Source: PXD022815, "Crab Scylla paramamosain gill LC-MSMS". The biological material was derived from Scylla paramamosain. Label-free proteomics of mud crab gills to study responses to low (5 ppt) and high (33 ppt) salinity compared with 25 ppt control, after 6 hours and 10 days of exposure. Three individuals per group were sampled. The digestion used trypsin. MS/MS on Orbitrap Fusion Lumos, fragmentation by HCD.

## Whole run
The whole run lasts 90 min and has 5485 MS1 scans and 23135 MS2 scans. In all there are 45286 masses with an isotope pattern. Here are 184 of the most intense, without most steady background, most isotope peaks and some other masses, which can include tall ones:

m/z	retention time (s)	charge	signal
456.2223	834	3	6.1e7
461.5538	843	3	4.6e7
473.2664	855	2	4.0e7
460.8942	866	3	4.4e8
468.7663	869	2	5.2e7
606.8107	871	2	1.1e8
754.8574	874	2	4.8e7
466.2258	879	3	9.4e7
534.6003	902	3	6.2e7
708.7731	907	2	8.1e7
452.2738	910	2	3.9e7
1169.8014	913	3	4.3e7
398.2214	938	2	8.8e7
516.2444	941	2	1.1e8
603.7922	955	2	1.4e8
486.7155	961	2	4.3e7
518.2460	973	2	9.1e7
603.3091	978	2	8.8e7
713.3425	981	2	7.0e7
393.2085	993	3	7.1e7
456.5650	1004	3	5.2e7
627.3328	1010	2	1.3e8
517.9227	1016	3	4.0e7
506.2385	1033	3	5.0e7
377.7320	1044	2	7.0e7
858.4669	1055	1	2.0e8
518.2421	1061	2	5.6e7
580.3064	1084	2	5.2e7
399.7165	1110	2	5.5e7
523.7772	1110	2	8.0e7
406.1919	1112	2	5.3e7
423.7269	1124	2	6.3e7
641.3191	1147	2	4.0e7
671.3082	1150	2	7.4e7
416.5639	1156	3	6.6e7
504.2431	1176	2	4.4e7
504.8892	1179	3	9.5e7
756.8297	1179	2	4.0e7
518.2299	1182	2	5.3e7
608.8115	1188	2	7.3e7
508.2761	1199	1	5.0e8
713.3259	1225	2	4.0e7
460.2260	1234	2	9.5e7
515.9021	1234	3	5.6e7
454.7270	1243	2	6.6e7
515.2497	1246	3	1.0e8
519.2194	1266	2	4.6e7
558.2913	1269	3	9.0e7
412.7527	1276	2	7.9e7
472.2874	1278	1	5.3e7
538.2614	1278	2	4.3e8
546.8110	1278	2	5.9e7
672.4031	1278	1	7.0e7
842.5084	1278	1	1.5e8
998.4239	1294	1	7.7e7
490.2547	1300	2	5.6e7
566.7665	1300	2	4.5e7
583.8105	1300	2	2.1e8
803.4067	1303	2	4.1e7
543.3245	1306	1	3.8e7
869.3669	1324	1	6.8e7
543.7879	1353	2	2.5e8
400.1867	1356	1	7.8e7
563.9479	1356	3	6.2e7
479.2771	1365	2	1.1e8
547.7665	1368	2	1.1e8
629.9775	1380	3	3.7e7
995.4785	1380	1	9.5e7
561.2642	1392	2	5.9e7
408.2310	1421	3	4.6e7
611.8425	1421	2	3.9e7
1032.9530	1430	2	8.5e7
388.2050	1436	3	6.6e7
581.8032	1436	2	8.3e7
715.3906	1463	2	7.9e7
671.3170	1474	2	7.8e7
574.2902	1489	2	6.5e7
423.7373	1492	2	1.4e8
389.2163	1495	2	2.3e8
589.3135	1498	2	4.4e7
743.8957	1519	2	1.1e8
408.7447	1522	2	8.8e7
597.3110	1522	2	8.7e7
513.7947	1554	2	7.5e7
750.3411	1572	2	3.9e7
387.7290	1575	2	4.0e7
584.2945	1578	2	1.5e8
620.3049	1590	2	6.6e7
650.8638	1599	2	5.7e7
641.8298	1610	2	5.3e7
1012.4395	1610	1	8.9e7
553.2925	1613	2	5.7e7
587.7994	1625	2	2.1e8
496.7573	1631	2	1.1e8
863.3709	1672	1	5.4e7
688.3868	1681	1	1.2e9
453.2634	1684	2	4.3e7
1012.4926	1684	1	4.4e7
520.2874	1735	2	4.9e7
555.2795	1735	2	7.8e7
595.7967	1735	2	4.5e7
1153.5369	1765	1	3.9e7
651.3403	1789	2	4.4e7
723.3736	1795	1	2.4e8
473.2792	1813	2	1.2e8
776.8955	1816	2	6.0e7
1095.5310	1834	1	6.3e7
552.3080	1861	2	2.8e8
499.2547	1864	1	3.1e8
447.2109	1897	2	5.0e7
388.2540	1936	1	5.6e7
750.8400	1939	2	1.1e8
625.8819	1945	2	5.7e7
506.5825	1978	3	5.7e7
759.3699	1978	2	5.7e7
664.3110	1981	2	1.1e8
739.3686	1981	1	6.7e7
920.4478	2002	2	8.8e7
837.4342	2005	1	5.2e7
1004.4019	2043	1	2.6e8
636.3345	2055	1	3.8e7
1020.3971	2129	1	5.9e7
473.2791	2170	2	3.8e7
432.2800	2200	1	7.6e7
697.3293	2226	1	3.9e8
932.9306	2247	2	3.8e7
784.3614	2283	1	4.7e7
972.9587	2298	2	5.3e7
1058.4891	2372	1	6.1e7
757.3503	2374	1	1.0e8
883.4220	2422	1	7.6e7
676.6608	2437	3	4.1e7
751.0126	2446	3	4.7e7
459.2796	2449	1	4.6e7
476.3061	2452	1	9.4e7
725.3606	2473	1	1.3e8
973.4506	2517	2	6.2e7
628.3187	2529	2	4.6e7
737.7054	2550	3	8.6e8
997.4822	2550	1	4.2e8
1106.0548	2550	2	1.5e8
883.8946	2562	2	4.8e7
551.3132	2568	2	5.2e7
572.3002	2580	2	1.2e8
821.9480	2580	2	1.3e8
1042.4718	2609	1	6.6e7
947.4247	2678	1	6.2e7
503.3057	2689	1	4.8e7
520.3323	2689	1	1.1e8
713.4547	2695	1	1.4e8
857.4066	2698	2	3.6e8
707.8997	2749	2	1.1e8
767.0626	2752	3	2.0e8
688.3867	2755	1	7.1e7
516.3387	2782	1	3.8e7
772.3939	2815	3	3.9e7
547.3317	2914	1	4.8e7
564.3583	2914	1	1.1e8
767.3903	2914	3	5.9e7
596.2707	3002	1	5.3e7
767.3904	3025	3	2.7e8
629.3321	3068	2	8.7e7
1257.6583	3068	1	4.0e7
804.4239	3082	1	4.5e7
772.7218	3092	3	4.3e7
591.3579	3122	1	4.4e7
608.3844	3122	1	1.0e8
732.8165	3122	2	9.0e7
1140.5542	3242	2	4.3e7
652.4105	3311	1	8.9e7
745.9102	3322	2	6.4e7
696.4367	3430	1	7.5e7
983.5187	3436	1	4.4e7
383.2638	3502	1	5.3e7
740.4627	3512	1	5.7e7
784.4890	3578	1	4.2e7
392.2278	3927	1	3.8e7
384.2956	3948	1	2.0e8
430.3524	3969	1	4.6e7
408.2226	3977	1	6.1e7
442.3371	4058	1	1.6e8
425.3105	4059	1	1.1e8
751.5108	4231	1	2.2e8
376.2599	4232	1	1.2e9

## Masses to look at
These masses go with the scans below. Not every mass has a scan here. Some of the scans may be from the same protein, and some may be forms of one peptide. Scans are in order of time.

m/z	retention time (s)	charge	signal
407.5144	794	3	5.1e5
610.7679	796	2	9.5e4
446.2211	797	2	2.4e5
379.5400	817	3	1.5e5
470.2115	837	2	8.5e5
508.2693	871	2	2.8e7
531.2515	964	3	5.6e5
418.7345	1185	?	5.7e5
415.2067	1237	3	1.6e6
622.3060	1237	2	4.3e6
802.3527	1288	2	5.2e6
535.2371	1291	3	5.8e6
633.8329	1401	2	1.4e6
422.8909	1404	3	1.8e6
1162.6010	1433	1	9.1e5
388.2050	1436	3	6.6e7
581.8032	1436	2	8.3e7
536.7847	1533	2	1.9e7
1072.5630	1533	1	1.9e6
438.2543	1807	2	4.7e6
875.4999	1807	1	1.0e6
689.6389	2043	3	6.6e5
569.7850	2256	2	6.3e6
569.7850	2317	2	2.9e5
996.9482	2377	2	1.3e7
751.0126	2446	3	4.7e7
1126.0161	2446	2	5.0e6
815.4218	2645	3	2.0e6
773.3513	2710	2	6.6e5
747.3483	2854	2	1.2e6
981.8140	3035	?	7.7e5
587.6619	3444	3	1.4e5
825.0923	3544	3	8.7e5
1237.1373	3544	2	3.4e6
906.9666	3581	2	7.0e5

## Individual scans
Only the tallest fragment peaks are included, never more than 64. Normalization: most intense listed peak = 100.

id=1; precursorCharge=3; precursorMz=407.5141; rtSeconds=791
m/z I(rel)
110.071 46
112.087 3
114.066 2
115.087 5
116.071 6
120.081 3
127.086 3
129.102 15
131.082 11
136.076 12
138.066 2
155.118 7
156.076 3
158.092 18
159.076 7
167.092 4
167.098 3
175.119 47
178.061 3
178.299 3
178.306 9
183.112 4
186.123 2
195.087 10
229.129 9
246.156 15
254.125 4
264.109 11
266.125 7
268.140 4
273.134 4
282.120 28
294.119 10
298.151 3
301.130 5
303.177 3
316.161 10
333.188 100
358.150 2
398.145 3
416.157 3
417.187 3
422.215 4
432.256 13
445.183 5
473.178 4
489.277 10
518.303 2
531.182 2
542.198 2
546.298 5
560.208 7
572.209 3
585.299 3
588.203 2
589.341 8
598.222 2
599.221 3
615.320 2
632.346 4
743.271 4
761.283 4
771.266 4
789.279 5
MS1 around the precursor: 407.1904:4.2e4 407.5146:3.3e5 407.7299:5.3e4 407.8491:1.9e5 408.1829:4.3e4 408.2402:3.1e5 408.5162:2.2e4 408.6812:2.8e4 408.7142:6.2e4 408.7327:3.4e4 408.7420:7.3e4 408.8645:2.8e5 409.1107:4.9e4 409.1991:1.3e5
Potential peptides:
  SGHYDDGGVSAR [99%]
Interpreted peaks:
m/z 333.19: y3
m/z 175.12: y1
m/z 110.07: immonium H
m/z 282.12: b3
m/z 158.09: y1-NH3
m/z 246.16: y2
m/z 432.26: y4
m/z 136.08: immonium Y
m/z 264.11: b3-H2O
m/z 131.08: SA-CO internal
m/z 195.09: GH internal
m/z 489.28: y5
m/z 316.16: y3-NH3
m/z 229.13: y2-NH3
m/z 560.21: b5
m/z 159.08: SA internal
m/z 789.28: b8
m/z 445.18: b4
m/z 301.13: HY internal
m/z 546.30: y6
m/z 273.13: HY-CO internal
m/z 473.18: GHYD internal
m/z 771.27: b8-H2O
m/z 761.28: a8
m/z 254.13: a3
m/z 167.09: GH-CO internal
m/z 417.19: a4
m/z 112.09: immonium R-NH3
m/z 416.16: HYD internal
m/z 167.10: y3++
m/z 531.18: HYDD internal
m/z 358.15: GHY internal
m/z 542.20: b5-H2O

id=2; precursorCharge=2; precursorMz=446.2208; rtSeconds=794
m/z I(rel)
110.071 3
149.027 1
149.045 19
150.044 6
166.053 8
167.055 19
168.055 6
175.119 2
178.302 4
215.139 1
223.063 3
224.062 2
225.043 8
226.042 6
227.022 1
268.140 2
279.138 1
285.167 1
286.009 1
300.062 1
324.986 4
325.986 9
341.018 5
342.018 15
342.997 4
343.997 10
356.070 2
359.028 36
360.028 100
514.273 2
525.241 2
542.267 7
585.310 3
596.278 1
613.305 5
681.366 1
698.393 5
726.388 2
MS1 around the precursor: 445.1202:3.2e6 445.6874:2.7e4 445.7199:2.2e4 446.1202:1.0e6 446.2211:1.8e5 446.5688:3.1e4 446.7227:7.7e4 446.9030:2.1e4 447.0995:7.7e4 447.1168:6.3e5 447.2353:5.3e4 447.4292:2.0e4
Potential peptides:
  QRQEALM[Oxidation] [75%]
Interpreted peaks:
m/z 166.05: y1
m/z 542.27: b4
m/z 698.39: a6
m/z 613.31: b5
m/z 585.31: a5
m/z 514.27: a4
m/z 525.24: b4-NH3
m/z 268.14: b2-NH3
m/z 726.39: b6
m/z 596.28: b5-NH3
m/z 215.14: y2-CH4SO
m/z 285.17: b2
m/z 279.14: y2

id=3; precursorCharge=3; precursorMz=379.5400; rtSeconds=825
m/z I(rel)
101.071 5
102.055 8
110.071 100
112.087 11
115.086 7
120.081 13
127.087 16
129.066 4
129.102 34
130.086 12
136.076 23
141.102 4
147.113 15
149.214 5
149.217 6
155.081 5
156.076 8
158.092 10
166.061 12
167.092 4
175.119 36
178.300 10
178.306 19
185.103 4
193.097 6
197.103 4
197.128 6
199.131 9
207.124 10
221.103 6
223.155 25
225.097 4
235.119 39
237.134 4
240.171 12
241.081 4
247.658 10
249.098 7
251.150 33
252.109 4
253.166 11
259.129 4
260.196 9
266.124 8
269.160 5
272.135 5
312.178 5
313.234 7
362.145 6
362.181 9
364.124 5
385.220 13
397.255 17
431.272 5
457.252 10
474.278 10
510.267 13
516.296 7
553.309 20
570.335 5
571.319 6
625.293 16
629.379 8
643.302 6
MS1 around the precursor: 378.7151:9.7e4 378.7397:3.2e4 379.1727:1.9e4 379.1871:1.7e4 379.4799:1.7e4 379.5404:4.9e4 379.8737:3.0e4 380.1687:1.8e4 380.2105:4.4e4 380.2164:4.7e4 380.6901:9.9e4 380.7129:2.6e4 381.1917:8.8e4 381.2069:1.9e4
Potential peptides:
  EEIRDPHLK [95%]
Interpreted peaks:
m/z 110.07: immonium H
m/z 129.10: y1-H2O
m/z 397.26: y3
m/z 625.29: b5-H2O
m/z 147.11: y1
m/z 510.27: b4-H2O
m/z 385.22: IRD internal
m/z 130.09: y1-NH3
m/z 112.09: immonium R-NH3
m/z 247.66: y4++
m/z 260.20: y2
m/z 199.13: y3++
m/z 102.06: a1
m/z 643.30: b5
m/z 241.08: b2-H2O

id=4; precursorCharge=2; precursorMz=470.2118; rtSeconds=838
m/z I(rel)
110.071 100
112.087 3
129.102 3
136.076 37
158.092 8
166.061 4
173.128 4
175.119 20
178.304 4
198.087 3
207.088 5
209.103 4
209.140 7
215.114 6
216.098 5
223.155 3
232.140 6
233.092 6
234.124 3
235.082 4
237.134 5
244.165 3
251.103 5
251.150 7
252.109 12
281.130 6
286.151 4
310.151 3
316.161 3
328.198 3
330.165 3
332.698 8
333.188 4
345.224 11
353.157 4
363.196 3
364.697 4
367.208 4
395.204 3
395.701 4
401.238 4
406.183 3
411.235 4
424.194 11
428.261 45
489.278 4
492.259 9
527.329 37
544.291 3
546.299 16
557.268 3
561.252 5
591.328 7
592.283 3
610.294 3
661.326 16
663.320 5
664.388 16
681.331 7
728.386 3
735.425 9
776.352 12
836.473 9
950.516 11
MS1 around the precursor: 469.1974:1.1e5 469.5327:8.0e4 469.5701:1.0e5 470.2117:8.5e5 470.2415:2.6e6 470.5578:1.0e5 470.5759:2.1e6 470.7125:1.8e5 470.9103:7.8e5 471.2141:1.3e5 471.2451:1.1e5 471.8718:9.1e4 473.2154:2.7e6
Relative to scan 1, the neutral mass is about 281.11 Da lighter. The peaks in common include scan 1's y1, y3, y5 and y6.
Potential peptides:
  YDDGGVSAR [99%]
Interpreted peaks:
m/z 136.08: immonium Y
m/z 175.12: y1
m/z 546.30: y6
m/z 661.33: y7
m/z 776.35: y8
m/z 158.09: y1-NH3
m/z 251.10: a2
m/z 489.28: y5
m/z 333.19: y3
m/z 316.16: y3-NH3
m/z 112.09: immonium R-NH3

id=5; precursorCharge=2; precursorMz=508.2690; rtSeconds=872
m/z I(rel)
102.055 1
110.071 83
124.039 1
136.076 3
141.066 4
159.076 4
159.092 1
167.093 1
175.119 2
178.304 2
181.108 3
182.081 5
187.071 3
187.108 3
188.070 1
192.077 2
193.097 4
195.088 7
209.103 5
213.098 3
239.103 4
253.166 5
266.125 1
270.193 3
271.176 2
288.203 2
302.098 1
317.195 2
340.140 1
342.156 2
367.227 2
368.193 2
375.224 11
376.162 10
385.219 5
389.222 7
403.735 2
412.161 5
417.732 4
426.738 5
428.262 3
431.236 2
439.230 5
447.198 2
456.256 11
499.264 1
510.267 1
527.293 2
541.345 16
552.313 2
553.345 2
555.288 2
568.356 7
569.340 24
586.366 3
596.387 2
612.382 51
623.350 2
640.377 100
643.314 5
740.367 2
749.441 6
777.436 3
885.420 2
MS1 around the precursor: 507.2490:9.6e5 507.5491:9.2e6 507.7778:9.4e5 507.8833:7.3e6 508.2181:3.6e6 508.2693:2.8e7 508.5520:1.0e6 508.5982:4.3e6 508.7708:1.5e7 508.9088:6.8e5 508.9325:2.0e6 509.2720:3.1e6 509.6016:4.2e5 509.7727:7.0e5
Potential peptides:
  IRDAIAHGY [99%]
Interpreted peaks:
m/z 640.38: b6
m/z 110.07: immonium H
m/z 612.38: a6
m/z 569.34: b5
m/z 541.35: a5
m/z 456.26: b4
m/z 376.16: y3
m/z 389.22: b7++
m/z 195.09: HG internal
m/z 749.44: a7
m/z 253.17: b2-NH3
m/z 439.23: b4-NH3
m/z 182.08: y1
m/z 385.22: b3
m/z 209.10: AH internal
m/z 417.73: b8++
m/z 239.10: y2
m/z 159.08: DA-CO internal
m/z 187.07: DA internal
m/z 136.08: immonium Y
m/z 777.44: b7
m/z 181.11: AH-CO internal
m/z 428.26: a4
m/z 270.19: b2
m/z 368.19: b3-NH3
m/z 623.35: b6-NH3
m/z 885.42: y8-NH3
m/z 552.31: b5-NH3
m/z 447.20: y4
m/z 167.09: HG-CO internal
m/z 266.13: AHG internal
m/z 499.26: precursor-H2O++

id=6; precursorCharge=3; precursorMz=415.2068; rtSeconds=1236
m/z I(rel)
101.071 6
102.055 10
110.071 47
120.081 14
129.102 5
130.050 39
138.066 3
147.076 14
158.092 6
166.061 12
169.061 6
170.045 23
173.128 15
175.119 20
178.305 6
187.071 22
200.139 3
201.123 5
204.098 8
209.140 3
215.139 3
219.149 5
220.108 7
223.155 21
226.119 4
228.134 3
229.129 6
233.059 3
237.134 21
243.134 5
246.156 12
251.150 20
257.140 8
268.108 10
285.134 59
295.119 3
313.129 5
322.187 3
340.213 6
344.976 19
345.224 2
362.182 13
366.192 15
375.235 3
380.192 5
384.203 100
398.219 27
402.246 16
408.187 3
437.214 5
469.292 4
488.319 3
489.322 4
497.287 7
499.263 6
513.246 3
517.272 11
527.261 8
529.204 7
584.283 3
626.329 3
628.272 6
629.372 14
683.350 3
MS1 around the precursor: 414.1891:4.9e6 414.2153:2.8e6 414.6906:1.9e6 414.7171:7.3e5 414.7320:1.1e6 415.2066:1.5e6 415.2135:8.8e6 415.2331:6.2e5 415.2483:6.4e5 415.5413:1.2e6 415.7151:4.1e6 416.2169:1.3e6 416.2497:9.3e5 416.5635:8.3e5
Potential peptides:
  VHFEDVDGVAR [99%]
Interpreted peaks:
m/z 384.20: b3
m/z 110.07: immonium H
m/z 237.13: b2
m/z 175.12: y1
m/z 402.25: y4
m/z 120.08: immonium F
m/z 246.16: y2
m/z 517.27: y5
m/z 102.06: immonium E
m/z 529.20: HFED internal
m/z 158.09: y1-NH3
m/z 499.26: y5-H2O
m/z 628.27: b5
m/z 229.13: y2-NH3
m/z 209.14: a2
m/z 228.13: GVA internal
m/z 513.25: b4
m/z 345.22: y3

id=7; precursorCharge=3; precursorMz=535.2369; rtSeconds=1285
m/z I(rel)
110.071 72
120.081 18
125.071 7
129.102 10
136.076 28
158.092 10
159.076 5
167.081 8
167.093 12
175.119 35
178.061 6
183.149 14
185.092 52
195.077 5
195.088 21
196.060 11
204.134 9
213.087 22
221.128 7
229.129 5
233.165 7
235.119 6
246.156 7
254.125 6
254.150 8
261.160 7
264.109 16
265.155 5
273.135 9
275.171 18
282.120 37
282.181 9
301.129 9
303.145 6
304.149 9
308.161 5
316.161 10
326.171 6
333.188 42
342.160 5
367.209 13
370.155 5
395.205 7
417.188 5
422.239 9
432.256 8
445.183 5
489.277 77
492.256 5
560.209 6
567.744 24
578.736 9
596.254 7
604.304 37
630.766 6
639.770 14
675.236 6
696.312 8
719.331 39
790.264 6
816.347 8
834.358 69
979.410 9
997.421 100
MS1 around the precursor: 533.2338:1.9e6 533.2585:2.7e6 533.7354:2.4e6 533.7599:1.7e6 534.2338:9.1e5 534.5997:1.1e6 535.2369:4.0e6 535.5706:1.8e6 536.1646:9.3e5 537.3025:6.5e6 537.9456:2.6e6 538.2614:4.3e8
Potential peptides:
  DPLSGHYDDDGVSAR [99%]
Interpreted peaks:
m/z 997.42: y9
m/z 489.28: y5
m/z 110.07: immonium H
m/z 834.36: y8
m/z 185.09: a2
m/z 333.19: y3
m/z 719.33: y7
m/z 604.30: y6
m/z 282.12: SGH internal
m/z 175.12: y1
m/z 136.08: immonium Y
m/z 567.74: y10++
m/z 213.09: b2
m/z 195.09: GH internal
m/z 264.11: SGH-H2O internal
m/z 639.77: y12++
m/z 167.09: GH-CO internal
m/z 316.16: y3-NH3
m/z 158.09: y1-NH3
m/z 979.41: y9-H2O
m/z 273.14: HY-CO internal
m/z 301.13: HY internal
m/z 432.26: y4
m/z 816.35: y8-H2O
m/z 696.31: y13++
m/z 395.21: LSGH internal
m/z 596.25: y11++
m/z 246.16: y2
m/z 326.17: b3
m/z 630.77: y12-H2O++
m/z 445.18: SGHY internal
m/z 308.16: b3-H2O
m/z 159.08: SA internal
m/z 229.13: y2-NH3
m/z 492.26: PLSGH internal
m/z 195.08: b2-H2O

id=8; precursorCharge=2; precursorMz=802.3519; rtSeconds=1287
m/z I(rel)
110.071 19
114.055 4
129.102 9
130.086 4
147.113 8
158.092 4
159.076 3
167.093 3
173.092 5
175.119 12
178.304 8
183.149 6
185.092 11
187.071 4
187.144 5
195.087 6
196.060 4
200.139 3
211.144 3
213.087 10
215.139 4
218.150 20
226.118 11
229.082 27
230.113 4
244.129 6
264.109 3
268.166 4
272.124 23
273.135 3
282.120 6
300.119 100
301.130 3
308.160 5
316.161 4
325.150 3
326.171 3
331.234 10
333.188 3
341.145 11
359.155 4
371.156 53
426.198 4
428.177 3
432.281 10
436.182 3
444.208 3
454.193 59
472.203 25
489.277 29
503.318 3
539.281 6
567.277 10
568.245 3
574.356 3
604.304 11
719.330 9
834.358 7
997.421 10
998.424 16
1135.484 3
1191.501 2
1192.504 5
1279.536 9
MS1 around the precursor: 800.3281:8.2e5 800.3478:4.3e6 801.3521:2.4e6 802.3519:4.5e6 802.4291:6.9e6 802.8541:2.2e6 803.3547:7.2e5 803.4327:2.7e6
The same neutral mass as scan 7, at another charge and at about the same time. The peaks in common include that scan's b3, y1, y3, y5, y6, y7, y8 and y9.
Potential peptides:
  DPLSGHYDDDGVSAR [99%]
Interpreted peaks:
m/z 489.28: y5
m/z 272.12: DGV internal
m/z 110.07: immonium H
m/z 175.12: y1
m/z 185.09: a2
m/z 226.12: GVS-H2O internal
m/z 604.30: y6
m/z 997.42: y9
m/z 213.09: b2
m/z 719.33: y7
m/z 834.36: y8
m/z 282.12: SGH internal
m/z 244.13: GVS internal
m/z 308.16: b3-H2O
m/z 359.16: DGVS internal
m/z 316.16: y3-NH3
m/z 158.09: y1-NH3
m/z 264.11: SGH-H2O internal
m/z 326.17: b3
m/z 333.19: y3
m/z 1191.50: y11

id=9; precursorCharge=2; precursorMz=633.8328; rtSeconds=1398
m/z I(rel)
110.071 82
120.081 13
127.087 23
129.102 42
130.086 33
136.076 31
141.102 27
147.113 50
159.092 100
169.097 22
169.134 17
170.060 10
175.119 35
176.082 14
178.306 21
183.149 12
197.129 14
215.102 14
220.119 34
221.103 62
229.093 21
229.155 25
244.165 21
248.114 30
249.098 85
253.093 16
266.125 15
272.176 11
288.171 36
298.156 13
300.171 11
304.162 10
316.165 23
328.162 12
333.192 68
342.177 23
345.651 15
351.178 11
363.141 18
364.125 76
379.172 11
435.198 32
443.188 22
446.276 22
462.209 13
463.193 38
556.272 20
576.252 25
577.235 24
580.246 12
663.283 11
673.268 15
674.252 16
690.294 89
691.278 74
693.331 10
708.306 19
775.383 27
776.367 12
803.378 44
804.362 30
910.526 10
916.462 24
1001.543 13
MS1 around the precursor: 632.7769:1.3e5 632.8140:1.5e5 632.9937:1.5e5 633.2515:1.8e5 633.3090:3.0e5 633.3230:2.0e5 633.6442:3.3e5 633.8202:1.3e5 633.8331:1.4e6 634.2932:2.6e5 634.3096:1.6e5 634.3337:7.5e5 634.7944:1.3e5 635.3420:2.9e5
Potential peptides:
  QHDVNNILWK [99%]
Interpreted peaks:
m/z 159.09: immonium W
m/z 690.29: b6-H2O
m/z 249.10: b2-NH3
m/z 110.07: immonium H
m/z 364.13: b3-NH3
m/z 691.28: b6-NH3
m/z 333.19: y2
m/z 147.11: y1
m/z 803.38: b7-H2O
m/z 129.10: y1-H2O
m/z 463.19: b4-NH3
m/z 130.09: y1-NH3
m/z 804.36: b7-NH3
m/z 248.11: b2-H2O
m/z 576.25: b5-H2O
m/z 577.24: b5-NH3
m/z 916.46: b8-H2O
m/z 316.17: y2-NH3
m/z 342.18: NNI internal
m/z 446.28: y3
m/z 443.19: DVNN internal
m/z 229.09: NN internal
m/z 708.31: b6
m/z 363.14: b3-H2O
m/z 253.09: HD internal
m/z 345.65: b6-H2O++
m/z 266.13: b2
m/z 215.10: DV internal
m/z 462.21: b4-H2O
m/z 1001.54: y8
m/z 328.16: VNN internal
m/z 272.18: LW-CO internal
m/z 300.17: LW internal

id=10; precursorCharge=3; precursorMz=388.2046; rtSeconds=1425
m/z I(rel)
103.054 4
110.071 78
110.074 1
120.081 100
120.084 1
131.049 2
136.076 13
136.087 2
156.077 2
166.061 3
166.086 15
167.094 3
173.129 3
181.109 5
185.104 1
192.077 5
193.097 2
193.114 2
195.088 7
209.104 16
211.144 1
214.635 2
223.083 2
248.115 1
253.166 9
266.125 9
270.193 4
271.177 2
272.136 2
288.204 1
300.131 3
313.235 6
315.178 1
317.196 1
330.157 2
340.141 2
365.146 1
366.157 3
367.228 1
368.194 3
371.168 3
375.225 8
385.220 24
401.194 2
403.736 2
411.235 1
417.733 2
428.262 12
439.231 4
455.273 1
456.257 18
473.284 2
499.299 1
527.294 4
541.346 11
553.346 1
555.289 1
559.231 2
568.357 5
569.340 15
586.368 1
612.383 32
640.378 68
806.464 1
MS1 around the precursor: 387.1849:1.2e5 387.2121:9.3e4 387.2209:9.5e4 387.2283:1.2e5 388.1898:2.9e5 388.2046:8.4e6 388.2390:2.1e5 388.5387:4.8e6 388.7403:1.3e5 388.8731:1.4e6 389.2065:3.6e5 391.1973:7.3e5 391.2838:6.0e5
Compared with scan 5, the neutral mass is about 147.07 Da heavier. Shared peaks include that scan's b2, b3, b4, b5, b6 and b8++.
Potential peptides:
  IRDAIAHGYF [99%]
Interpreted peaks:
m/z 120.08: immonium F
m/z 110.07: immonium H
m/z 640.38: b6
m/z 612.38: a6
m/z 385.22: b3
m/z 456.26: b4
m/z 209.10: AH internal
m/z 569.34: b5
m/z 166.09: y1
m/z 136.08: immonium Y
m/z 428.26: a4
m/z 541.35: a5
m/z 266.13: AHG internal
m/z 253.17: b2-NH3
m/z 195.09: HG internal
m/z 181.11: AH-CO internal
m/z 439.23: b4-NH3
m/z 270.19: b2
m/z 368.19: b3-NH3
m/z 167.09: HG-CO internal
m/z 417.73: b8++
m/z 272.14: RD internal
m/z 193.11: b3++

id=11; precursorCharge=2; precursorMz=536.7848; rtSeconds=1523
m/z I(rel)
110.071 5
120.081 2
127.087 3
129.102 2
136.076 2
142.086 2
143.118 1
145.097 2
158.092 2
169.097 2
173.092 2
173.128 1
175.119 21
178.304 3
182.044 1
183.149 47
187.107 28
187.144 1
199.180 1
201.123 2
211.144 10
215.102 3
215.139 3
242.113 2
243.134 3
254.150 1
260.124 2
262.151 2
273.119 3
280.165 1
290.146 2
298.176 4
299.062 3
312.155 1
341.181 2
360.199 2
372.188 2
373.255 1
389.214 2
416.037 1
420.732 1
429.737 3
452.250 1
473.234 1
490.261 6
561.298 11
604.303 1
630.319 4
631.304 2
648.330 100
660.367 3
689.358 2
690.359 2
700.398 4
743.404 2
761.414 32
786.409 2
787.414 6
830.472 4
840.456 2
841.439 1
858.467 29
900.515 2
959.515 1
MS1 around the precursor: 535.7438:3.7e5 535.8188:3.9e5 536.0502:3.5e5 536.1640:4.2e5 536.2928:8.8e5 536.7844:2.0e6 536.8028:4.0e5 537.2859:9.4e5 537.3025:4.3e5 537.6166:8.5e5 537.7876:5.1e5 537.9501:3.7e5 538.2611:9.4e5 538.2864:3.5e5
Potential peptides:
  DVPISATVDR [99%]
Interpreted peaks:
m/z 648.33: y6
m/z 183.15: PI-CO internal
m/z 761.41: y7
m/z 858.47: y8
m/z 187.11: a2
m/z 175.12: y1
m/z 561.30: y5
m/z 211.14: PI internal
m/z 490.26: y4
m/z 630.32: y6-H2O
m/z 298.18: PIS internal
m/z 215.10: b2
m/z 273.12: y2-NH3
m/z 429.74: y8++
m/z 173.09: AT internal
m/z 290.15: y2
m/z 201.12: IS internal
m/z 743.40: y7-H2O
m/z 260.12: SAT internal
m/z 840.46: y8-H2O
m/z 372.19: y3-NH3
m/z 158.09: y1-NH3
m/z 389.21: y3
m/z 242.11: SAT-H2O internal
m/z 631.30: y6-NH3
m/z 145.10: AT-CO internal
m/z 280.17: PIS-H2O internal
m/z 420.73: y8-H2O++
m/z 312.16: b3
m/z 841.44: y8-NH3
m/z 473.23: y4-NH3
m/z 173.13: IS-CO internal

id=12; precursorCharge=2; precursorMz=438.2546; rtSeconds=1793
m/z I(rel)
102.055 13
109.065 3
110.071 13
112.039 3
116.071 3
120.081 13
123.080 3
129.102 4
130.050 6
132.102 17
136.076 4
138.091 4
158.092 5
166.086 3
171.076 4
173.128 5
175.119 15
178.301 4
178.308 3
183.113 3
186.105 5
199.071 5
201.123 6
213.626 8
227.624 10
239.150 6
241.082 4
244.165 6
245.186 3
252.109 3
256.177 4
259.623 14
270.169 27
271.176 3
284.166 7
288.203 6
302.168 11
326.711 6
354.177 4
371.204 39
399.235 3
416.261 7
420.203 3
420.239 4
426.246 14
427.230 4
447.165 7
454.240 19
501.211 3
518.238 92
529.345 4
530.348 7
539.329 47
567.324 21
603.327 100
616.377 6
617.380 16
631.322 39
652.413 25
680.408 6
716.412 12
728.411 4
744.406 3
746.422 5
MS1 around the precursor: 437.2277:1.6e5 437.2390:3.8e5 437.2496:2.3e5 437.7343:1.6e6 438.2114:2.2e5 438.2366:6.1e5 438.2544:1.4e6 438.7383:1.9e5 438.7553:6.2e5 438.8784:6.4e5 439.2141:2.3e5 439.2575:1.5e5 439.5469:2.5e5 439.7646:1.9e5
Potential peptides:
  VRDM[Oxidation]LIL [98%]
Interpreted peaks:
m/z 603.33: a5
m/z 518.24: b4
m/z 631.32: b5
m/z 371.20: b3
m/z 567.32: b5-CH4SO
m/z 454.24: b4-CH4SO
m/z 132.10: y1
m/z 259.62: b4++
m/z 716.41: a6
m/z 239.15: b2-NH3
m/z 680.41: b6-CH4SO
m/z 256.18: b2
m/z 354.18: b3-NH3
m/z 501.21: b4-NH3
m/z 744.41: b6
m/z 245.19: y2

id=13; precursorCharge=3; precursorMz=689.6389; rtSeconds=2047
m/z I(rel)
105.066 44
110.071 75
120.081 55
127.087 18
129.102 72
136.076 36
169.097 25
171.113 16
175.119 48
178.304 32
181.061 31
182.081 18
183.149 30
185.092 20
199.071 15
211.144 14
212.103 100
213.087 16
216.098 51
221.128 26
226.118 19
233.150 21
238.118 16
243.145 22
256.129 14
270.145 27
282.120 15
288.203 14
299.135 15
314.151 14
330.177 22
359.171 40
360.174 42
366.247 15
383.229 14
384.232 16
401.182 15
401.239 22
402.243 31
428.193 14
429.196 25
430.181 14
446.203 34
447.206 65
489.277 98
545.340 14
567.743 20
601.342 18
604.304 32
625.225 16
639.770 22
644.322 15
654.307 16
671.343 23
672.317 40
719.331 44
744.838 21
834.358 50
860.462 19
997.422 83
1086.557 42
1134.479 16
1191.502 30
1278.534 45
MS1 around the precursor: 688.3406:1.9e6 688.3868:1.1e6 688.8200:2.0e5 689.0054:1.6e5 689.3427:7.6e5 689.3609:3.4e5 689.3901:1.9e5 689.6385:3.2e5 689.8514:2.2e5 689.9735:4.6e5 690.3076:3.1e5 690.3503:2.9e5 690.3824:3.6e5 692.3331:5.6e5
Against scan 8, this peptide measures about 463.21 Da heavier. The peaks in common include scan 8's y1, y5, y6, y7, y8, y9 and y11.
Potential peptides:
  SQTFDPLSGHYDDDGVSAR [99%]
Interpreted peaks:
m/z 489.28: y5
m/z 997.42: y9
m/z 110.07: immonium H
m/z 120.08: immonium F
m/z 216.10: b2
m/z 834.36: y8
m/z 175.12: y1
m/z 1278.53: y12
m/z 719.33: y7
m/z 136.08: immonium Y
m/z 446.20: b4-H2O
m/z 604.30: y6
m/z 183.15: PL-CO internal
m/z 1191.50: y11
m/z 639.77: y12++
m/z 744.84: y14++
m/z 567.74: y10++
m/z 185.09: DP-CO internal
m/z 1134.48: y10
m/z 213.09: DP internal
m/z 282.12: SGH internal
m/z 299.14: b3-H2O
m/z 199.07: b2-NH3
m/z 211.14: PL internal

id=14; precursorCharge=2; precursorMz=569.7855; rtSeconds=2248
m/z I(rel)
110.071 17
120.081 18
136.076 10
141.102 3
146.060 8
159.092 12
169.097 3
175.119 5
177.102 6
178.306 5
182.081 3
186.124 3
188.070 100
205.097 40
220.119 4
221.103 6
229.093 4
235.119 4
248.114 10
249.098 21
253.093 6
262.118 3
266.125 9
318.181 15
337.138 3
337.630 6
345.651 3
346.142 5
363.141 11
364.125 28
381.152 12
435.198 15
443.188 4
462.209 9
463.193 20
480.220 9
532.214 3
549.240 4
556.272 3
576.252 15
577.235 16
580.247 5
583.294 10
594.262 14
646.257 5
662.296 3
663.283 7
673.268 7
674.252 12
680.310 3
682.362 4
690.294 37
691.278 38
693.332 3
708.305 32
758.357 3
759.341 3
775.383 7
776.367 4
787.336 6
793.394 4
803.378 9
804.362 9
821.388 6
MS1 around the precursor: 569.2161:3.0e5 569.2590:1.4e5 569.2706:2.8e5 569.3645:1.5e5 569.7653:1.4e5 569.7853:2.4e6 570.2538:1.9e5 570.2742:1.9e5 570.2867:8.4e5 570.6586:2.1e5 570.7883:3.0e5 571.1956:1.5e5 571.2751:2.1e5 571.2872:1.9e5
Compared with scan 9, the neutral mass is about 128.09 Da lighter. Recurring here: scan 9's b2 and b6. Shifted by that mass: that scan's y2 to 205.10 (y1 here), y3 to 318.18 (y2 here).
Potential peptides:
  QHDVNNILW [99%]
Interpreted peaks:
m/z 205.10: y1
m/z 691.28: b6-NH3
m/z 690.29: b6-H2O
m/z 708.31: b6
m/z 364.13: b3-NH3
m/z 249.10: b2-NH3
m/z 463.19: b4-NH3
m/z 110.07: immonium H
m/z 577.24: b5-NH3
m/z 576.25: b5-H2O
m/z 318.18: y2
m/z 594.26: b5
m/z 159.09: immonium W
m/z 381.15: b3
m/z 363.14: b3-H2O
m/z 248.11: b2-H2O
m/z 266.13: b2
m/z 803.38: b7-H2O
m/z 480.22: b4
m/z 462.21: b4-H2O
m/z 804.36: b7-NH3
m/z 253.09: HD internal
m/z 821.39: b7
m/z 346.14: b6-NH3++
m/z 229.09: NN internal
m/z 793.39: a7
m/z 443.19: DVNN internal
m/z 680.31: a6
m/z 345.65: b6-H2O++

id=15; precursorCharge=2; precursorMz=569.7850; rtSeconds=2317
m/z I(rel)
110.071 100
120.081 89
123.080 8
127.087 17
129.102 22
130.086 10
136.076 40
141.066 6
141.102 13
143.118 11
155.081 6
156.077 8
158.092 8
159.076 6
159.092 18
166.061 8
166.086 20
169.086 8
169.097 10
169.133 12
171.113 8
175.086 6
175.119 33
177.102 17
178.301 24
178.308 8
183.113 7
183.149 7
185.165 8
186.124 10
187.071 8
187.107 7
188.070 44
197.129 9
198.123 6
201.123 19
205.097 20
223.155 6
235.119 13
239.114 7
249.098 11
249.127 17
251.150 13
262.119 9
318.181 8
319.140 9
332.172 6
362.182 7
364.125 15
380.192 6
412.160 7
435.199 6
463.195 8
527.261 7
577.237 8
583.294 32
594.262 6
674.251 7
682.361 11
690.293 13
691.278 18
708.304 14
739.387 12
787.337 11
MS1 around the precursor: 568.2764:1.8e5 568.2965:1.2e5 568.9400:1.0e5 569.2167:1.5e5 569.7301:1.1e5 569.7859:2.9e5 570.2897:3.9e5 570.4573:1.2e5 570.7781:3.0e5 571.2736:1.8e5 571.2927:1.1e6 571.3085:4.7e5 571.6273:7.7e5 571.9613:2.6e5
The same precursor as scan 14. Recurring here: scan 14's b5, b6, y1 and y2.
Potential peptides:
  QHDVNNILW [99%]
Interpreted peaks:
m/z 110.07: immonium H
m/z 205.10: y1
m/z 691.28: b6-NH3
m/z 159.09: immonium W
m/z 364.13: b3-NH3
m/z 708.30: b6
m/z 690.29: b6-H2O
m/z 249.10: b2-NH3
m/z 463.20: b4-NH3
m/z 577.24: b5-NH3
m/z 318.18: y2
m/z 594.26: b5

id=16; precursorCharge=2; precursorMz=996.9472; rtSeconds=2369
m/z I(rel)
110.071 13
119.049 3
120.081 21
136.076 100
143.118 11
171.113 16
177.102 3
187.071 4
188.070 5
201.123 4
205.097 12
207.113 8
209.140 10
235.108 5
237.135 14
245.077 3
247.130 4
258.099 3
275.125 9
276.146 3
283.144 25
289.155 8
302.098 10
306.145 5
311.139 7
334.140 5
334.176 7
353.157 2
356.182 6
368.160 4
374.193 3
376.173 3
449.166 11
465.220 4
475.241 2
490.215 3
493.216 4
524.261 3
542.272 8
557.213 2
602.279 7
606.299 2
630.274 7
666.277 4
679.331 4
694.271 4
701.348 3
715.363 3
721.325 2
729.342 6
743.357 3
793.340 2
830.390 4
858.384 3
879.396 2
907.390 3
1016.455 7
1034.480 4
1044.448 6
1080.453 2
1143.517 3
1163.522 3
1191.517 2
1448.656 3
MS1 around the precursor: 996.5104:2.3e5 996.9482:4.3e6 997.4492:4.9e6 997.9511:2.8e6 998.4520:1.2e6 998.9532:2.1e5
Potential peptides:
  VAYFGEDIGM[Oxidation]NTHHVTW [75%]
Interpreted peaks:
m/z 136.08: immonium Y
m/z 283.14: YF-CO internal
m/z 120.08: immonium F
m/z 171.11: b2
m/z 237.14: HV internal
m/z 110.07: immonium H
m/z 205.10: y1
m/z 449.17: FGED internal
m/z 143.12: a2
m/z 209.14: HV-CO internal
m/z 302.10: GED internal
m/z 275.13: HH internal
m/z 207.11: AY-CO internal
m/z 542.27: y4
m/z 334.18: b3
m/z 311.14: YF internal
m/z 306.15: y2
m/z 235.11: AY internal
m/z 334.14: FGE internal
m/z 679.33: y5
m/z 187.07: GE internal
m/z 201.12: VT internal
m/z 368.16: YFG internal
m/z 1034.48: y9-CH4SO
m/z 247.13: HH-CO internal
m/z 376.17: THH internal
m/z 374.19: HHV internal
m/z 490.22: NTHH internal
m/z 245.08: ED internal
m/z 1448.66: y13-CH4SO
m/z 524.26: y4-H2O
m/z 353.16: NTH internal
m/z 475.24: THHV internal

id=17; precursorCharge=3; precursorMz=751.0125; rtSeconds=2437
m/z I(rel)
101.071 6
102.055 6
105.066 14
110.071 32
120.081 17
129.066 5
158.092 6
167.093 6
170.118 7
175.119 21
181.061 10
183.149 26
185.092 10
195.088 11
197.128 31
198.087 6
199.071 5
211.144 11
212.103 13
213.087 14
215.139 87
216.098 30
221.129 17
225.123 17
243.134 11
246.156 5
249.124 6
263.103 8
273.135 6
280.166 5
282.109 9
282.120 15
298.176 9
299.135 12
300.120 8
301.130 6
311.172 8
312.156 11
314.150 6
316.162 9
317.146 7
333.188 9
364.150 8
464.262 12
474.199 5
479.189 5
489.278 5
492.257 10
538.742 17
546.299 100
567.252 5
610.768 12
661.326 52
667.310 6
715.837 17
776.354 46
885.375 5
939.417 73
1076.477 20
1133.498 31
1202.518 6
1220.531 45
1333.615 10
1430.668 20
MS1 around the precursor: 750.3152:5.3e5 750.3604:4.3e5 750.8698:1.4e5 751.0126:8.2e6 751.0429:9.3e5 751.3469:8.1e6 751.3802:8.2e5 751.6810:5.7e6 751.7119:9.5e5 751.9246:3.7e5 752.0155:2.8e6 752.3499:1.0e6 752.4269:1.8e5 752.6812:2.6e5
Compared with scan 1, the neutral mass is about 1030.50 Da heavier. Shared peaks include scan 1's y1, y2, y3, y5 and y6.
Potential peptides:
  ELSQTFDPLSGHYDDGGVSAR [99%]
Interpreted peaks:
m/z 546.30: y6
m/z 215.14: a2
m/z 939.42: y9
m/z 661.33: y7
m/z 776.35: y8
m/z 1220.53: y12
m/z 110.07: immonium H
m/z 1133.50: y11
m/z 216.10: SQ internal
m/z 183.15: PL-CO internal
m/z 175.12: y1
m/z 1430.67: y14
m/z 1076.48: y10
m/z 715.84: y14++
m/z 120.08: immonium F
m/z 221.13: TF-CO internal
m/z 538.74: y10++
m/z 225.12: b2-H2O
m/z 282.12: SGH internal
m/z 213.09: DP internal
m/z 610.77: y12++
m/z 299.14: SQT-H2O internal
m/z 243.13: b2
m/z 195.09: GH internal
m/z 211.14: PL internal
m/z 312.16: b3-H2O
m/z 492.26: PLSGH internal
m/z 1333.62: y13
m/z 185.09: DP-CO internal
m/z 298.18: PLS internal
m/z 333.19: y3
m/z 316.16: y3-NH3
m/z 364.15: TFD internal
m/z 263.10: FD internal
m/z 317.15: SQT internal
m/z 198.09: SQ-H2O internal
m/z 273.14: HY-CO internal
m/z 158.09: y1-NH3
m/z 102.06: a1
m/z 249.12: TF internal
m/z 667.31: y13++
m/z 1202.52: y12-H2O
m/z 301.13: HY internal
m/z 167.09: GH-CO internal
m/z 101.07: immonium Q
m/z 489.28: y5
m/z 280.17: PLS-H2O internal
m/z 567.25: y11++
m/z 246.16: y2

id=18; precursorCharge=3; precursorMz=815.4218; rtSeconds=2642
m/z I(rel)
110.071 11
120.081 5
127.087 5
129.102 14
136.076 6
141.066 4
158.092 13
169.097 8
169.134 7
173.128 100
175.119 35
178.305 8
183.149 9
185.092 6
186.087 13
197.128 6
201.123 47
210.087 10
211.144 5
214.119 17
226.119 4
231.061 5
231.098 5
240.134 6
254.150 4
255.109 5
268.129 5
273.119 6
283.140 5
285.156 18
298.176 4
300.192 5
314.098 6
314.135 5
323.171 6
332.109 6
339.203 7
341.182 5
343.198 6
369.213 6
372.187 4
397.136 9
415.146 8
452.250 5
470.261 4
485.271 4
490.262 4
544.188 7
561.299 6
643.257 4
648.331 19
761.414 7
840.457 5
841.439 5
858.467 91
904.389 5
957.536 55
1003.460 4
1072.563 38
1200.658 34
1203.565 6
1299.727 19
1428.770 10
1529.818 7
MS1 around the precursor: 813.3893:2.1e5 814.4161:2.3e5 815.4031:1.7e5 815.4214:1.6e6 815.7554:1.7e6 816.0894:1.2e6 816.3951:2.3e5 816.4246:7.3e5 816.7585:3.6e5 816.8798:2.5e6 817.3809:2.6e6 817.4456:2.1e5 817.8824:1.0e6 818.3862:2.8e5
Relative to scan 11, this peptide measures about 1371.69 Da heavier. Shared peaks include scan 11's y1, y4, y5, y6, y7 and y8.
Potential peptides:
  SLVNAVDDTTEVKDVPISATVDR [99%]
Interpreted peaks:
m/z 173.13: a2
m/z 858.47: y8
m/z 957.54: y9
m/z 201.12: b2
m/z 1072.56: y10
m/z 175.12: y1
m/z 1200.66: y11
m/z 1299.73: y12
m/z 648.33: y6
m/z 285.16: VNA internal
m/z 214.12: VN internal
m/z 158.09: y1-NH3
m/z 186.09: NA internal
m/z 1428.77: y13
m/z 183.15: PI-CO internal
m/z 1529.82: y14
m/z 169.13: VP-CO internal
m/z 761.41: y7
m/z 197.13: VP internal
m/z 273.12: y2-NH3
m/z 561.30: y5
m/z 314.10: DDT-H2O internal
m/z 343.20: VKD internal
m/z 332.11: DDT internal
m/z 369.21: PISA internal
m/z 840.46: y8-H2O
m/z 231.10: TE internal
m/z 300.19: b3
m/z 841.44: y8-NH3
m/z 231.06: DD internal
m/z 211.14: PI internal
m/z 490.26: y4
m/z 298.18: PIS internal
m/z 470.26: PISAT internal
m/z 372.19: y3-NH3
m/z 485.27: b5

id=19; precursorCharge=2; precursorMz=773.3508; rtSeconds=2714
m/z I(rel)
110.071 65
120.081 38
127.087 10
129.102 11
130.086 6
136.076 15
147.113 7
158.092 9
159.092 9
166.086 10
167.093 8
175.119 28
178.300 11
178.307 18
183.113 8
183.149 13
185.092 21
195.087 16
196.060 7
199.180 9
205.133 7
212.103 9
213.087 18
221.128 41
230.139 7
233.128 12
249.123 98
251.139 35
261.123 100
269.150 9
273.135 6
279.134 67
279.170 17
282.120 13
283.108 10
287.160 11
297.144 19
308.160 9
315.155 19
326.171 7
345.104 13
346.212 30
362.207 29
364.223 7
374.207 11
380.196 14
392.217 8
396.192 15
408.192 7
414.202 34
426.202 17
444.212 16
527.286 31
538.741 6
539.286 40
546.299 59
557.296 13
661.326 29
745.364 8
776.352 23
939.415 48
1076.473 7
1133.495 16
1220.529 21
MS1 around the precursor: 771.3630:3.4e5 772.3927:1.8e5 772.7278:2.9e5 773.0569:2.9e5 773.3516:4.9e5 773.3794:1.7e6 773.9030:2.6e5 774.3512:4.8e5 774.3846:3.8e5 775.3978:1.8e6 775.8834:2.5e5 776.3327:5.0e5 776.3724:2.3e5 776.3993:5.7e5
Against scan 4, this peptide measures about 606.28 Da heavier. The peaks in common include that scan's y1, y6, y7 and y8.
Potential peptides:
  DPLSGHYDDGGVSAR [99%]
Interpreted peaks:
m/z 110.07: immonium H
m/z 546.30: y6
m/z 939.42: y9
m/z 661.33: y7
m/z 175.12: y1
m/z 776.35: y8
m/z 1220.53: y12
m/z 185.09: a2
m/z 213.09: b2
m/z 1133.50: y11
m/z 136.08: immonium Y
m/z 282.12: SGH internal
m/z 345.10: DDGG internal
m/z 308.16: b3-H2O
m/z 158.09: y1-NH3
m/z 1076.47: y10
m/z 326.17: b3
m/z 538.74: y10++

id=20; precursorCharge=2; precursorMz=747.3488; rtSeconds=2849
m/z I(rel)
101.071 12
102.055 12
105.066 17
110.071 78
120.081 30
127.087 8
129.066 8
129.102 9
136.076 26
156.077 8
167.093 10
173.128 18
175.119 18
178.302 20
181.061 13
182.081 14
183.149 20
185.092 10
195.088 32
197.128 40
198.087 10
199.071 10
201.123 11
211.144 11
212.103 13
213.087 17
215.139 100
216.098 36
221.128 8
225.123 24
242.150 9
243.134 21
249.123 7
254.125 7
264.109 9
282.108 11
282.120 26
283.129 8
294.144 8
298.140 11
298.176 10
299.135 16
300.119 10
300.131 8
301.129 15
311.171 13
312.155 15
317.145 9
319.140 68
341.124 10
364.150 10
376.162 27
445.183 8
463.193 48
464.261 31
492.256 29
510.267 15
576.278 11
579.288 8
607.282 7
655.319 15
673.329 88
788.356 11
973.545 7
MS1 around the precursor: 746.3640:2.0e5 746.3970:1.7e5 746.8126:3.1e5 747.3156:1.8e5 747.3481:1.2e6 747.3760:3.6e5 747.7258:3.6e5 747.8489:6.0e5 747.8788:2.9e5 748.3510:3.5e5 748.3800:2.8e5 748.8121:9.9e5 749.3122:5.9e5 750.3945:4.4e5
Compared with scan 17, the neutral mass is about 757.33 Da lighter. Recurring here: that scan's b2. Moved by the same mass: that scan's y9 to 182.08 (y1 here), y10 to 319.14 (y2 here), y11 to 376.16 (y3 here), y12 to 463.19 (y4 here), y13 to 576.28 (y5 here).
Potential peptides:
  ELSQTFDPLSGHY [99%]
Interpreted peaks:
m/z 215.14: a2
m/z 673.33: y6
m/z 110.07: immonium H
m/z 319.14: y2
m/z 463.19: y4
m/z 216.10: SQ internal
m/z 195.09: GH internal
m/z 120.08: immonium F
m/z 492.26: PLSGH internal
m/z 376.16: y3
m/z 136.08: immonium Y
m/z 282.12: SGH internal
m/z 225.12: b2-H2O
m/z 243.13: b2
m/z 183.15: PL-CO internal
m/z 173.13: LS-CO internal
m/z 213.09: DP internal
m/z 299.14: SQT-H2O internal
m/z 312.16: b3-H2O
m/z 655.32: y6-H2O
m/z 301.13: y2-H2O
m/z 182.08: y1
m/z 102.06: a1
m/z 101.07: immonium Q
m/z 788.36: y7
m/z 211.14: PL internal
m/z 201.12: LS internal
m/z 576.28: y5
m/z 167.09: GH-CO internal
m/z 298.18: PLS internal
m/z 364.15: TFD internal
m/z 185.09: DP-CO internal
m/z 198.09: SQ-H2O internal
m/z 264.11: SGH-H2O internal
m/z 317.15: SQT internal
m/z 445.18: y4-H2O
m/z 221.13: TF-CO internal
m/z 249.12: TF internal

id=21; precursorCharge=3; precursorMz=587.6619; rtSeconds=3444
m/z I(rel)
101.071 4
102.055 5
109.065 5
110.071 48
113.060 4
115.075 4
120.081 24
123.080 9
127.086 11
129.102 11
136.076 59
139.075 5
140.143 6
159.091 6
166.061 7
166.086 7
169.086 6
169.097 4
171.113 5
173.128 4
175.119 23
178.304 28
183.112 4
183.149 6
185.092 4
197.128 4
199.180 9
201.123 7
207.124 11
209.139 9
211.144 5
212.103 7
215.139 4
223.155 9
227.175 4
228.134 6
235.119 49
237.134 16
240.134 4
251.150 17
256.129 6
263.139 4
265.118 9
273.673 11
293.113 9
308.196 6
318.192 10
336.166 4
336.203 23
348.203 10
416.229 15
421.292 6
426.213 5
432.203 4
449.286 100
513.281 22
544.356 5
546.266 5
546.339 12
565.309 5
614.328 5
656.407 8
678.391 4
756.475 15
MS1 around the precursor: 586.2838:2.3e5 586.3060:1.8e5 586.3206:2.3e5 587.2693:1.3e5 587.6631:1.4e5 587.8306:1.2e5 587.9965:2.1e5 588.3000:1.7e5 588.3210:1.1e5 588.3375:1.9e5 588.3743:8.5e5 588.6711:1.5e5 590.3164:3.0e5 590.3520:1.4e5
Potential peptides:
  HVVLPPLYEVTPHLF [99%]
Interpreted peaks:
m/z 449.29: b4
m/z 136.08: immonium Y
m/z 235.12: PH internal
m/z 110.07: immonium H
m/z 120.08: immonium F
m/z 336.20: b3
m/z 513.28: y4
m/z 251.15: HL internal
m/z 237.13: b2
m/z 756.48: b7
m/z 416.23: y3
m/z 546.34: b5
m/z 207.12: PH-CO internal
m/z 273.67: b5++
m/z 348.20: PHL internal
m/z 318.19: b3-H2O
m/z 223.16: HL-CO internal
m/z 209.14: a2
m/z 293.11: YE internal
m/z 265.12: YE-CO internal
m/z 166.09: y1
m/z 201.12: VT internal
m/z 308.20: LPP internal
m/z 183.15: LP-CO internal
m/z 421.29: a4
m/z 614.33: y5
m/z 211.14: LP internal
m/z 102.06: immonium E
m/z 173.13: VT-CO internal
m/z 336.17: TPH internal
m/z 183.11: VT-H2O internal

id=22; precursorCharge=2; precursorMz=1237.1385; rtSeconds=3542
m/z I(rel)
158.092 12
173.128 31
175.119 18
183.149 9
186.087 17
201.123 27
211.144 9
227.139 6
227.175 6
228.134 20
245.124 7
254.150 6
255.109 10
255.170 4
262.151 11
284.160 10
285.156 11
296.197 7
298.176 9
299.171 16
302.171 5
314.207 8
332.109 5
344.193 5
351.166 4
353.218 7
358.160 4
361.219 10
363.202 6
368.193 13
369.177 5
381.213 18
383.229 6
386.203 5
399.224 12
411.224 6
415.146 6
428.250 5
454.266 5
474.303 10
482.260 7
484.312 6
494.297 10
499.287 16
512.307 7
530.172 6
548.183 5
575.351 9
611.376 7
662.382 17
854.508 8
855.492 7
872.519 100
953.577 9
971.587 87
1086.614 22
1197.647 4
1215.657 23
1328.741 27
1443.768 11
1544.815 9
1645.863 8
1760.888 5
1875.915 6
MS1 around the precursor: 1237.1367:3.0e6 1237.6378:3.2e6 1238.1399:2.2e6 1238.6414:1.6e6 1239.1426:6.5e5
Potential peptides:
  SLINAVDDTTDIEDVPISTIVSR [99%]
Interpreted peaks:
m/z 872.52: y8
m/z 971.59: y9
m/z 173.13: a2
m/z 201.12: b2
m/z 1328.74: y12
m/z 1215.66: y11
m/z 1086.61: y10
m/z 228.13: IN internal
m/z 175.12: y1
m/z 662.38: y6
m/z 186.09: NA internal
m/z 299.17: INA internal
m/z 499.29: b5
m/z 158.09: y1-NH3
m/z 399.22: PIST internal
m/z 262.15: y2
m/z 1443.77: y13
m/z 285.16: NAV internal
m/z 284.16: IST-H2O internal
m/z 361.22: y3
m/z 474.30: y4
m/z 1544.82: y14
m/z 183.15: PI-CO internal
m/z 211.14: PI internal
m/z 575.35: y5
m/z 953.58: y9-H2O
m/z 298.18: PIS internal
m/z 1645.86: y15
m/z 854.51: y8-H2O
m/z 314.21: b3
m/z 512.31: PISTI internal
m/z 245.12: y2-NH3
m/z 611.38: PISTIV internal
m/z 296.20: b3-H2O
m/z 855.49: y8-NH3
m/z 482.26: b5-NH3
m/z 1875.92: y17
m/z 227.18: LI internal
m/z 411.22: b4-NH3
m/z 344.19: y3-NH3
m/z 302.17: IST internal
m/z 1760.89: y16
m/z 332.11: DDT internal
m/z 428.25: b4
m/z 1197.65: y11-H2O
m/z 358.16: DIE internal

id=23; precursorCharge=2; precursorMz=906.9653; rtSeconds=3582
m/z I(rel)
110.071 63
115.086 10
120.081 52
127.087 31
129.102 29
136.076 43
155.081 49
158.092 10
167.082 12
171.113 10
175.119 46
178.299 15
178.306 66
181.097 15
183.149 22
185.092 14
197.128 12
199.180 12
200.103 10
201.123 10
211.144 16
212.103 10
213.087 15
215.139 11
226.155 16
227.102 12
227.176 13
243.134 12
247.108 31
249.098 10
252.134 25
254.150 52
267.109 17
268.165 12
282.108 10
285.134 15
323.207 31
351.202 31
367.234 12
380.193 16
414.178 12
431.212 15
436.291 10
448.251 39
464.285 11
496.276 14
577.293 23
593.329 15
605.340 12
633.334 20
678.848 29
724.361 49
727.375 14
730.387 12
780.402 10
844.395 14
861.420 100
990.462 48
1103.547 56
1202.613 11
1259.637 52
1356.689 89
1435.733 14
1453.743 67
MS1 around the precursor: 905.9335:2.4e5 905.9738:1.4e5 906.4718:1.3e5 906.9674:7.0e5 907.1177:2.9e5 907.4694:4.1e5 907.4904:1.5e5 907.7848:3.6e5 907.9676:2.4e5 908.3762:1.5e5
Potential peptides:
  [Formyl]-FALPPGVLEHFETATR [85%]
Interpreted peaks:
m/z 861.42: y7
m/z 1356.69: y12
m/z 1453.74: y13
m/z 110.07: immonium H
m/z 1103.55: y9
m/z 1259.64: y11
m/z 120.08: immonium F
m/z 254.15: PGV internal
m/z 724.36: y6
m/z 155.08: PG internal
m/z 990.46: y8
m/z 175.12: y1
m/z 448.25: y4
m/z 247.11: b2
m/z 127.09: PG-CO internal
m/z 351.20: PPGV internal
m/z 678.85: y12++
m/z 252.13: PPG internal
m/z 577.29: y5
m/z 183.15: LP-CO internal
m/z 633.33: PGVLEH internal
m/z 267.11: EH internal
m/z 380.19: LEH internal
m/z 211.14: LP internal
m/z 593.33: PPGVLE internal
m/z 285.13: HF internal
m/z 727.38: y13++
m/z 1435.73: y13-H2O
m/z 844.40: y7-NH3
m/z 496.28: PGVLE internal
m/z 414.18: EHF internal
m/z 367.23: PGVL internal
m/z 243.13: LE internal
m/z 464.29: PPGVL internal
m/z 215.14: LE-CO internal
m/z 1202.61: y10
m/z 158.09: y1-NH3
m/z 249.10: EH-H2O internal

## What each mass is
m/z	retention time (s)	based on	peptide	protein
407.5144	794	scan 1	SGHYDDGGVSAR	Hemocyanin subunit 1 (A0A0U1ZVT9)
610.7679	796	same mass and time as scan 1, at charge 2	SGHYDDGGVSAR	Hemocyanin subunit 1 (A0A0U1ZVT9)
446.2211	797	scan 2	QRQEALM[Oxidation] (uncertain)	Hemocyanin subunit 1 (A0A0U1ZVT9), if the peptide is right
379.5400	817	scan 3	EEIRDPHLK	a variant or close relative of Hemocyanin subunit 1 (A0A0U1ZVT9)
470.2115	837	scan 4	YDDGGVSAR	Hemocyanin subunit 1 (A0A0U1ZVT9)
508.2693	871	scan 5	IRDAIAHGY	Hemocyanin subunit 1 (A0A0U1ZVT9)
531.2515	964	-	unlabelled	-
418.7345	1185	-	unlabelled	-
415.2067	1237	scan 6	VHFEDVDGVAR	a variant or close relative of Hemocyanin subunit 1 (A0A0U1ZVT9)
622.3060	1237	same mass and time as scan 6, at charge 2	VHFEDVDGVAR	a variant or close relative of Hemocyanin subunit 1 (A0A0U1ZVT9)
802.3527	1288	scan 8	DPLSGHYDDDGVSAR	a variant or close relative of Hemocyanin subunit 1 (A0A0U1ZVT9)
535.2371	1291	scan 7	DPLSGHYDDDGVSAR	a variant or close relative of Hemocyanin subunit 1 (A0A0U1ZVT9)
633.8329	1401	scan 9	QHDVNNILWK	a variant or close relative of Hemocyanin subunit 1 (A0A0U1ZVT9)
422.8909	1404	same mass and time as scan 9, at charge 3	QHDVNNILWK	a variant or close relative of Hemocyanin subunit 1 (A0A0U1ZVT9)
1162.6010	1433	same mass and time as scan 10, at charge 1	IRDAIAHGYF	Hemocyanin subunit 1 (A0A0U1ZVT9)
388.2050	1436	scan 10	IRDAIAHGYF	Hemocyanin subunit 1 (A0A0U1ZVT9)
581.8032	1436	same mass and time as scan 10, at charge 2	IRDAIAHGYF	Hemocyanin subunit 1 (A0A0U1ZVT9)
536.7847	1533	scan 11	DVPISATVDR	a variant or close relative of Hemocyanin subunit 1 (A0A0U1ZVT9)
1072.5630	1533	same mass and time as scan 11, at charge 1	DVPISATVDR	a variant or close relative of Hemocyanin subunit 1 (A0A0U1ZVT9)
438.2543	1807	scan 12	VRDM[Oxidation]LIL	Hemocyanin subunit 1 (A0A0U1ZVT9)
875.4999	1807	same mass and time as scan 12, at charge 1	VRDM[Oxidation]LIL	Hemocyanin subunit 1 (A0A0U1ZVT9)
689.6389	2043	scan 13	SQTFDPLSGHYDDDGVSAR	a variant or close relative of Hemocyanin subunit 1 (A0A0U1ZVT9)
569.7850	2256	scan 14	QHDVNNILW	a variant or close relative of Hemocyanin subunit 1 (A0A0U1ZVT9)
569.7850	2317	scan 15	QHDVNNILW	a variant or close relative of Hemocyanin subunit 1 (A0A0U1ZVT9)
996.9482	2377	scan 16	VAYFGEDIGM[Oxidation]NTHHVTW (uncertain)	Hemocyanin subunit 1 (A0A0U1ZVT9), if the peptide is right
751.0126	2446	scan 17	ELSQTFDPLSGHYDDGGVSAR	Hemocyanin subunit 1 (A0A0U1ZVT9)
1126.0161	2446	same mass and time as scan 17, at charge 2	ELSQTFDPLSGHYDDGGVSAR	Hemocyanin subunit 1 (A0A0U1ZVT9)
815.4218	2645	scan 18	SLVNAVDDTTEVKDVPISATVDR	a variant or close relative of Hemocyanin subunit 1 (A0A0U1ZVT9)
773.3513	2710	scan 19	DPLSGHYDDGGVSAR	Hemocyanin subunit 1 (A0A0U1ZVT9)
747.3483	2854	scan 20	ELSQTFDPLSGHY	Hemocyanin subunit 1 (A0A0U1ZVT9)
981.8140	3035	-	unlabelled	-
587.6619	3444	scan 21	HVVLPPLYEVTPHLF	Hemocyanin subunit 1 (A0A0U1ZVT9)
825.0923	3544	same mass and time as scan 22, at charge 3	SLINAVDDTTDIEDVPISTIVSR	a variant or close relative of Hemocyanin subunit 1 (A0A0U1ZVT9)
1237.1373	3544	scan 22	SLINAVDDTTDIEDVPISTIVSR	a variant or close relative of Hemocyanin subunit 1 (A0A0U1ZVT9)
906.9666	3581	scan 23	[Formyl]-FALPPGVLEHFETATR	Hemocyanin subunit 1 (A0A0U1ZVT9)

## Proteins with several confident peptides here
- Scans 1, 3, 4, 5, 6, 7, 8, 9, 10, 11, 12, 13, 14, 15, 17, 18, 19, 20, 21, 22 and 23: 19 peptides of Hemocyanin subunit 1 (A0A0U1ZVT9) or of its close relatives. Scans 2 and 16 may belong here too.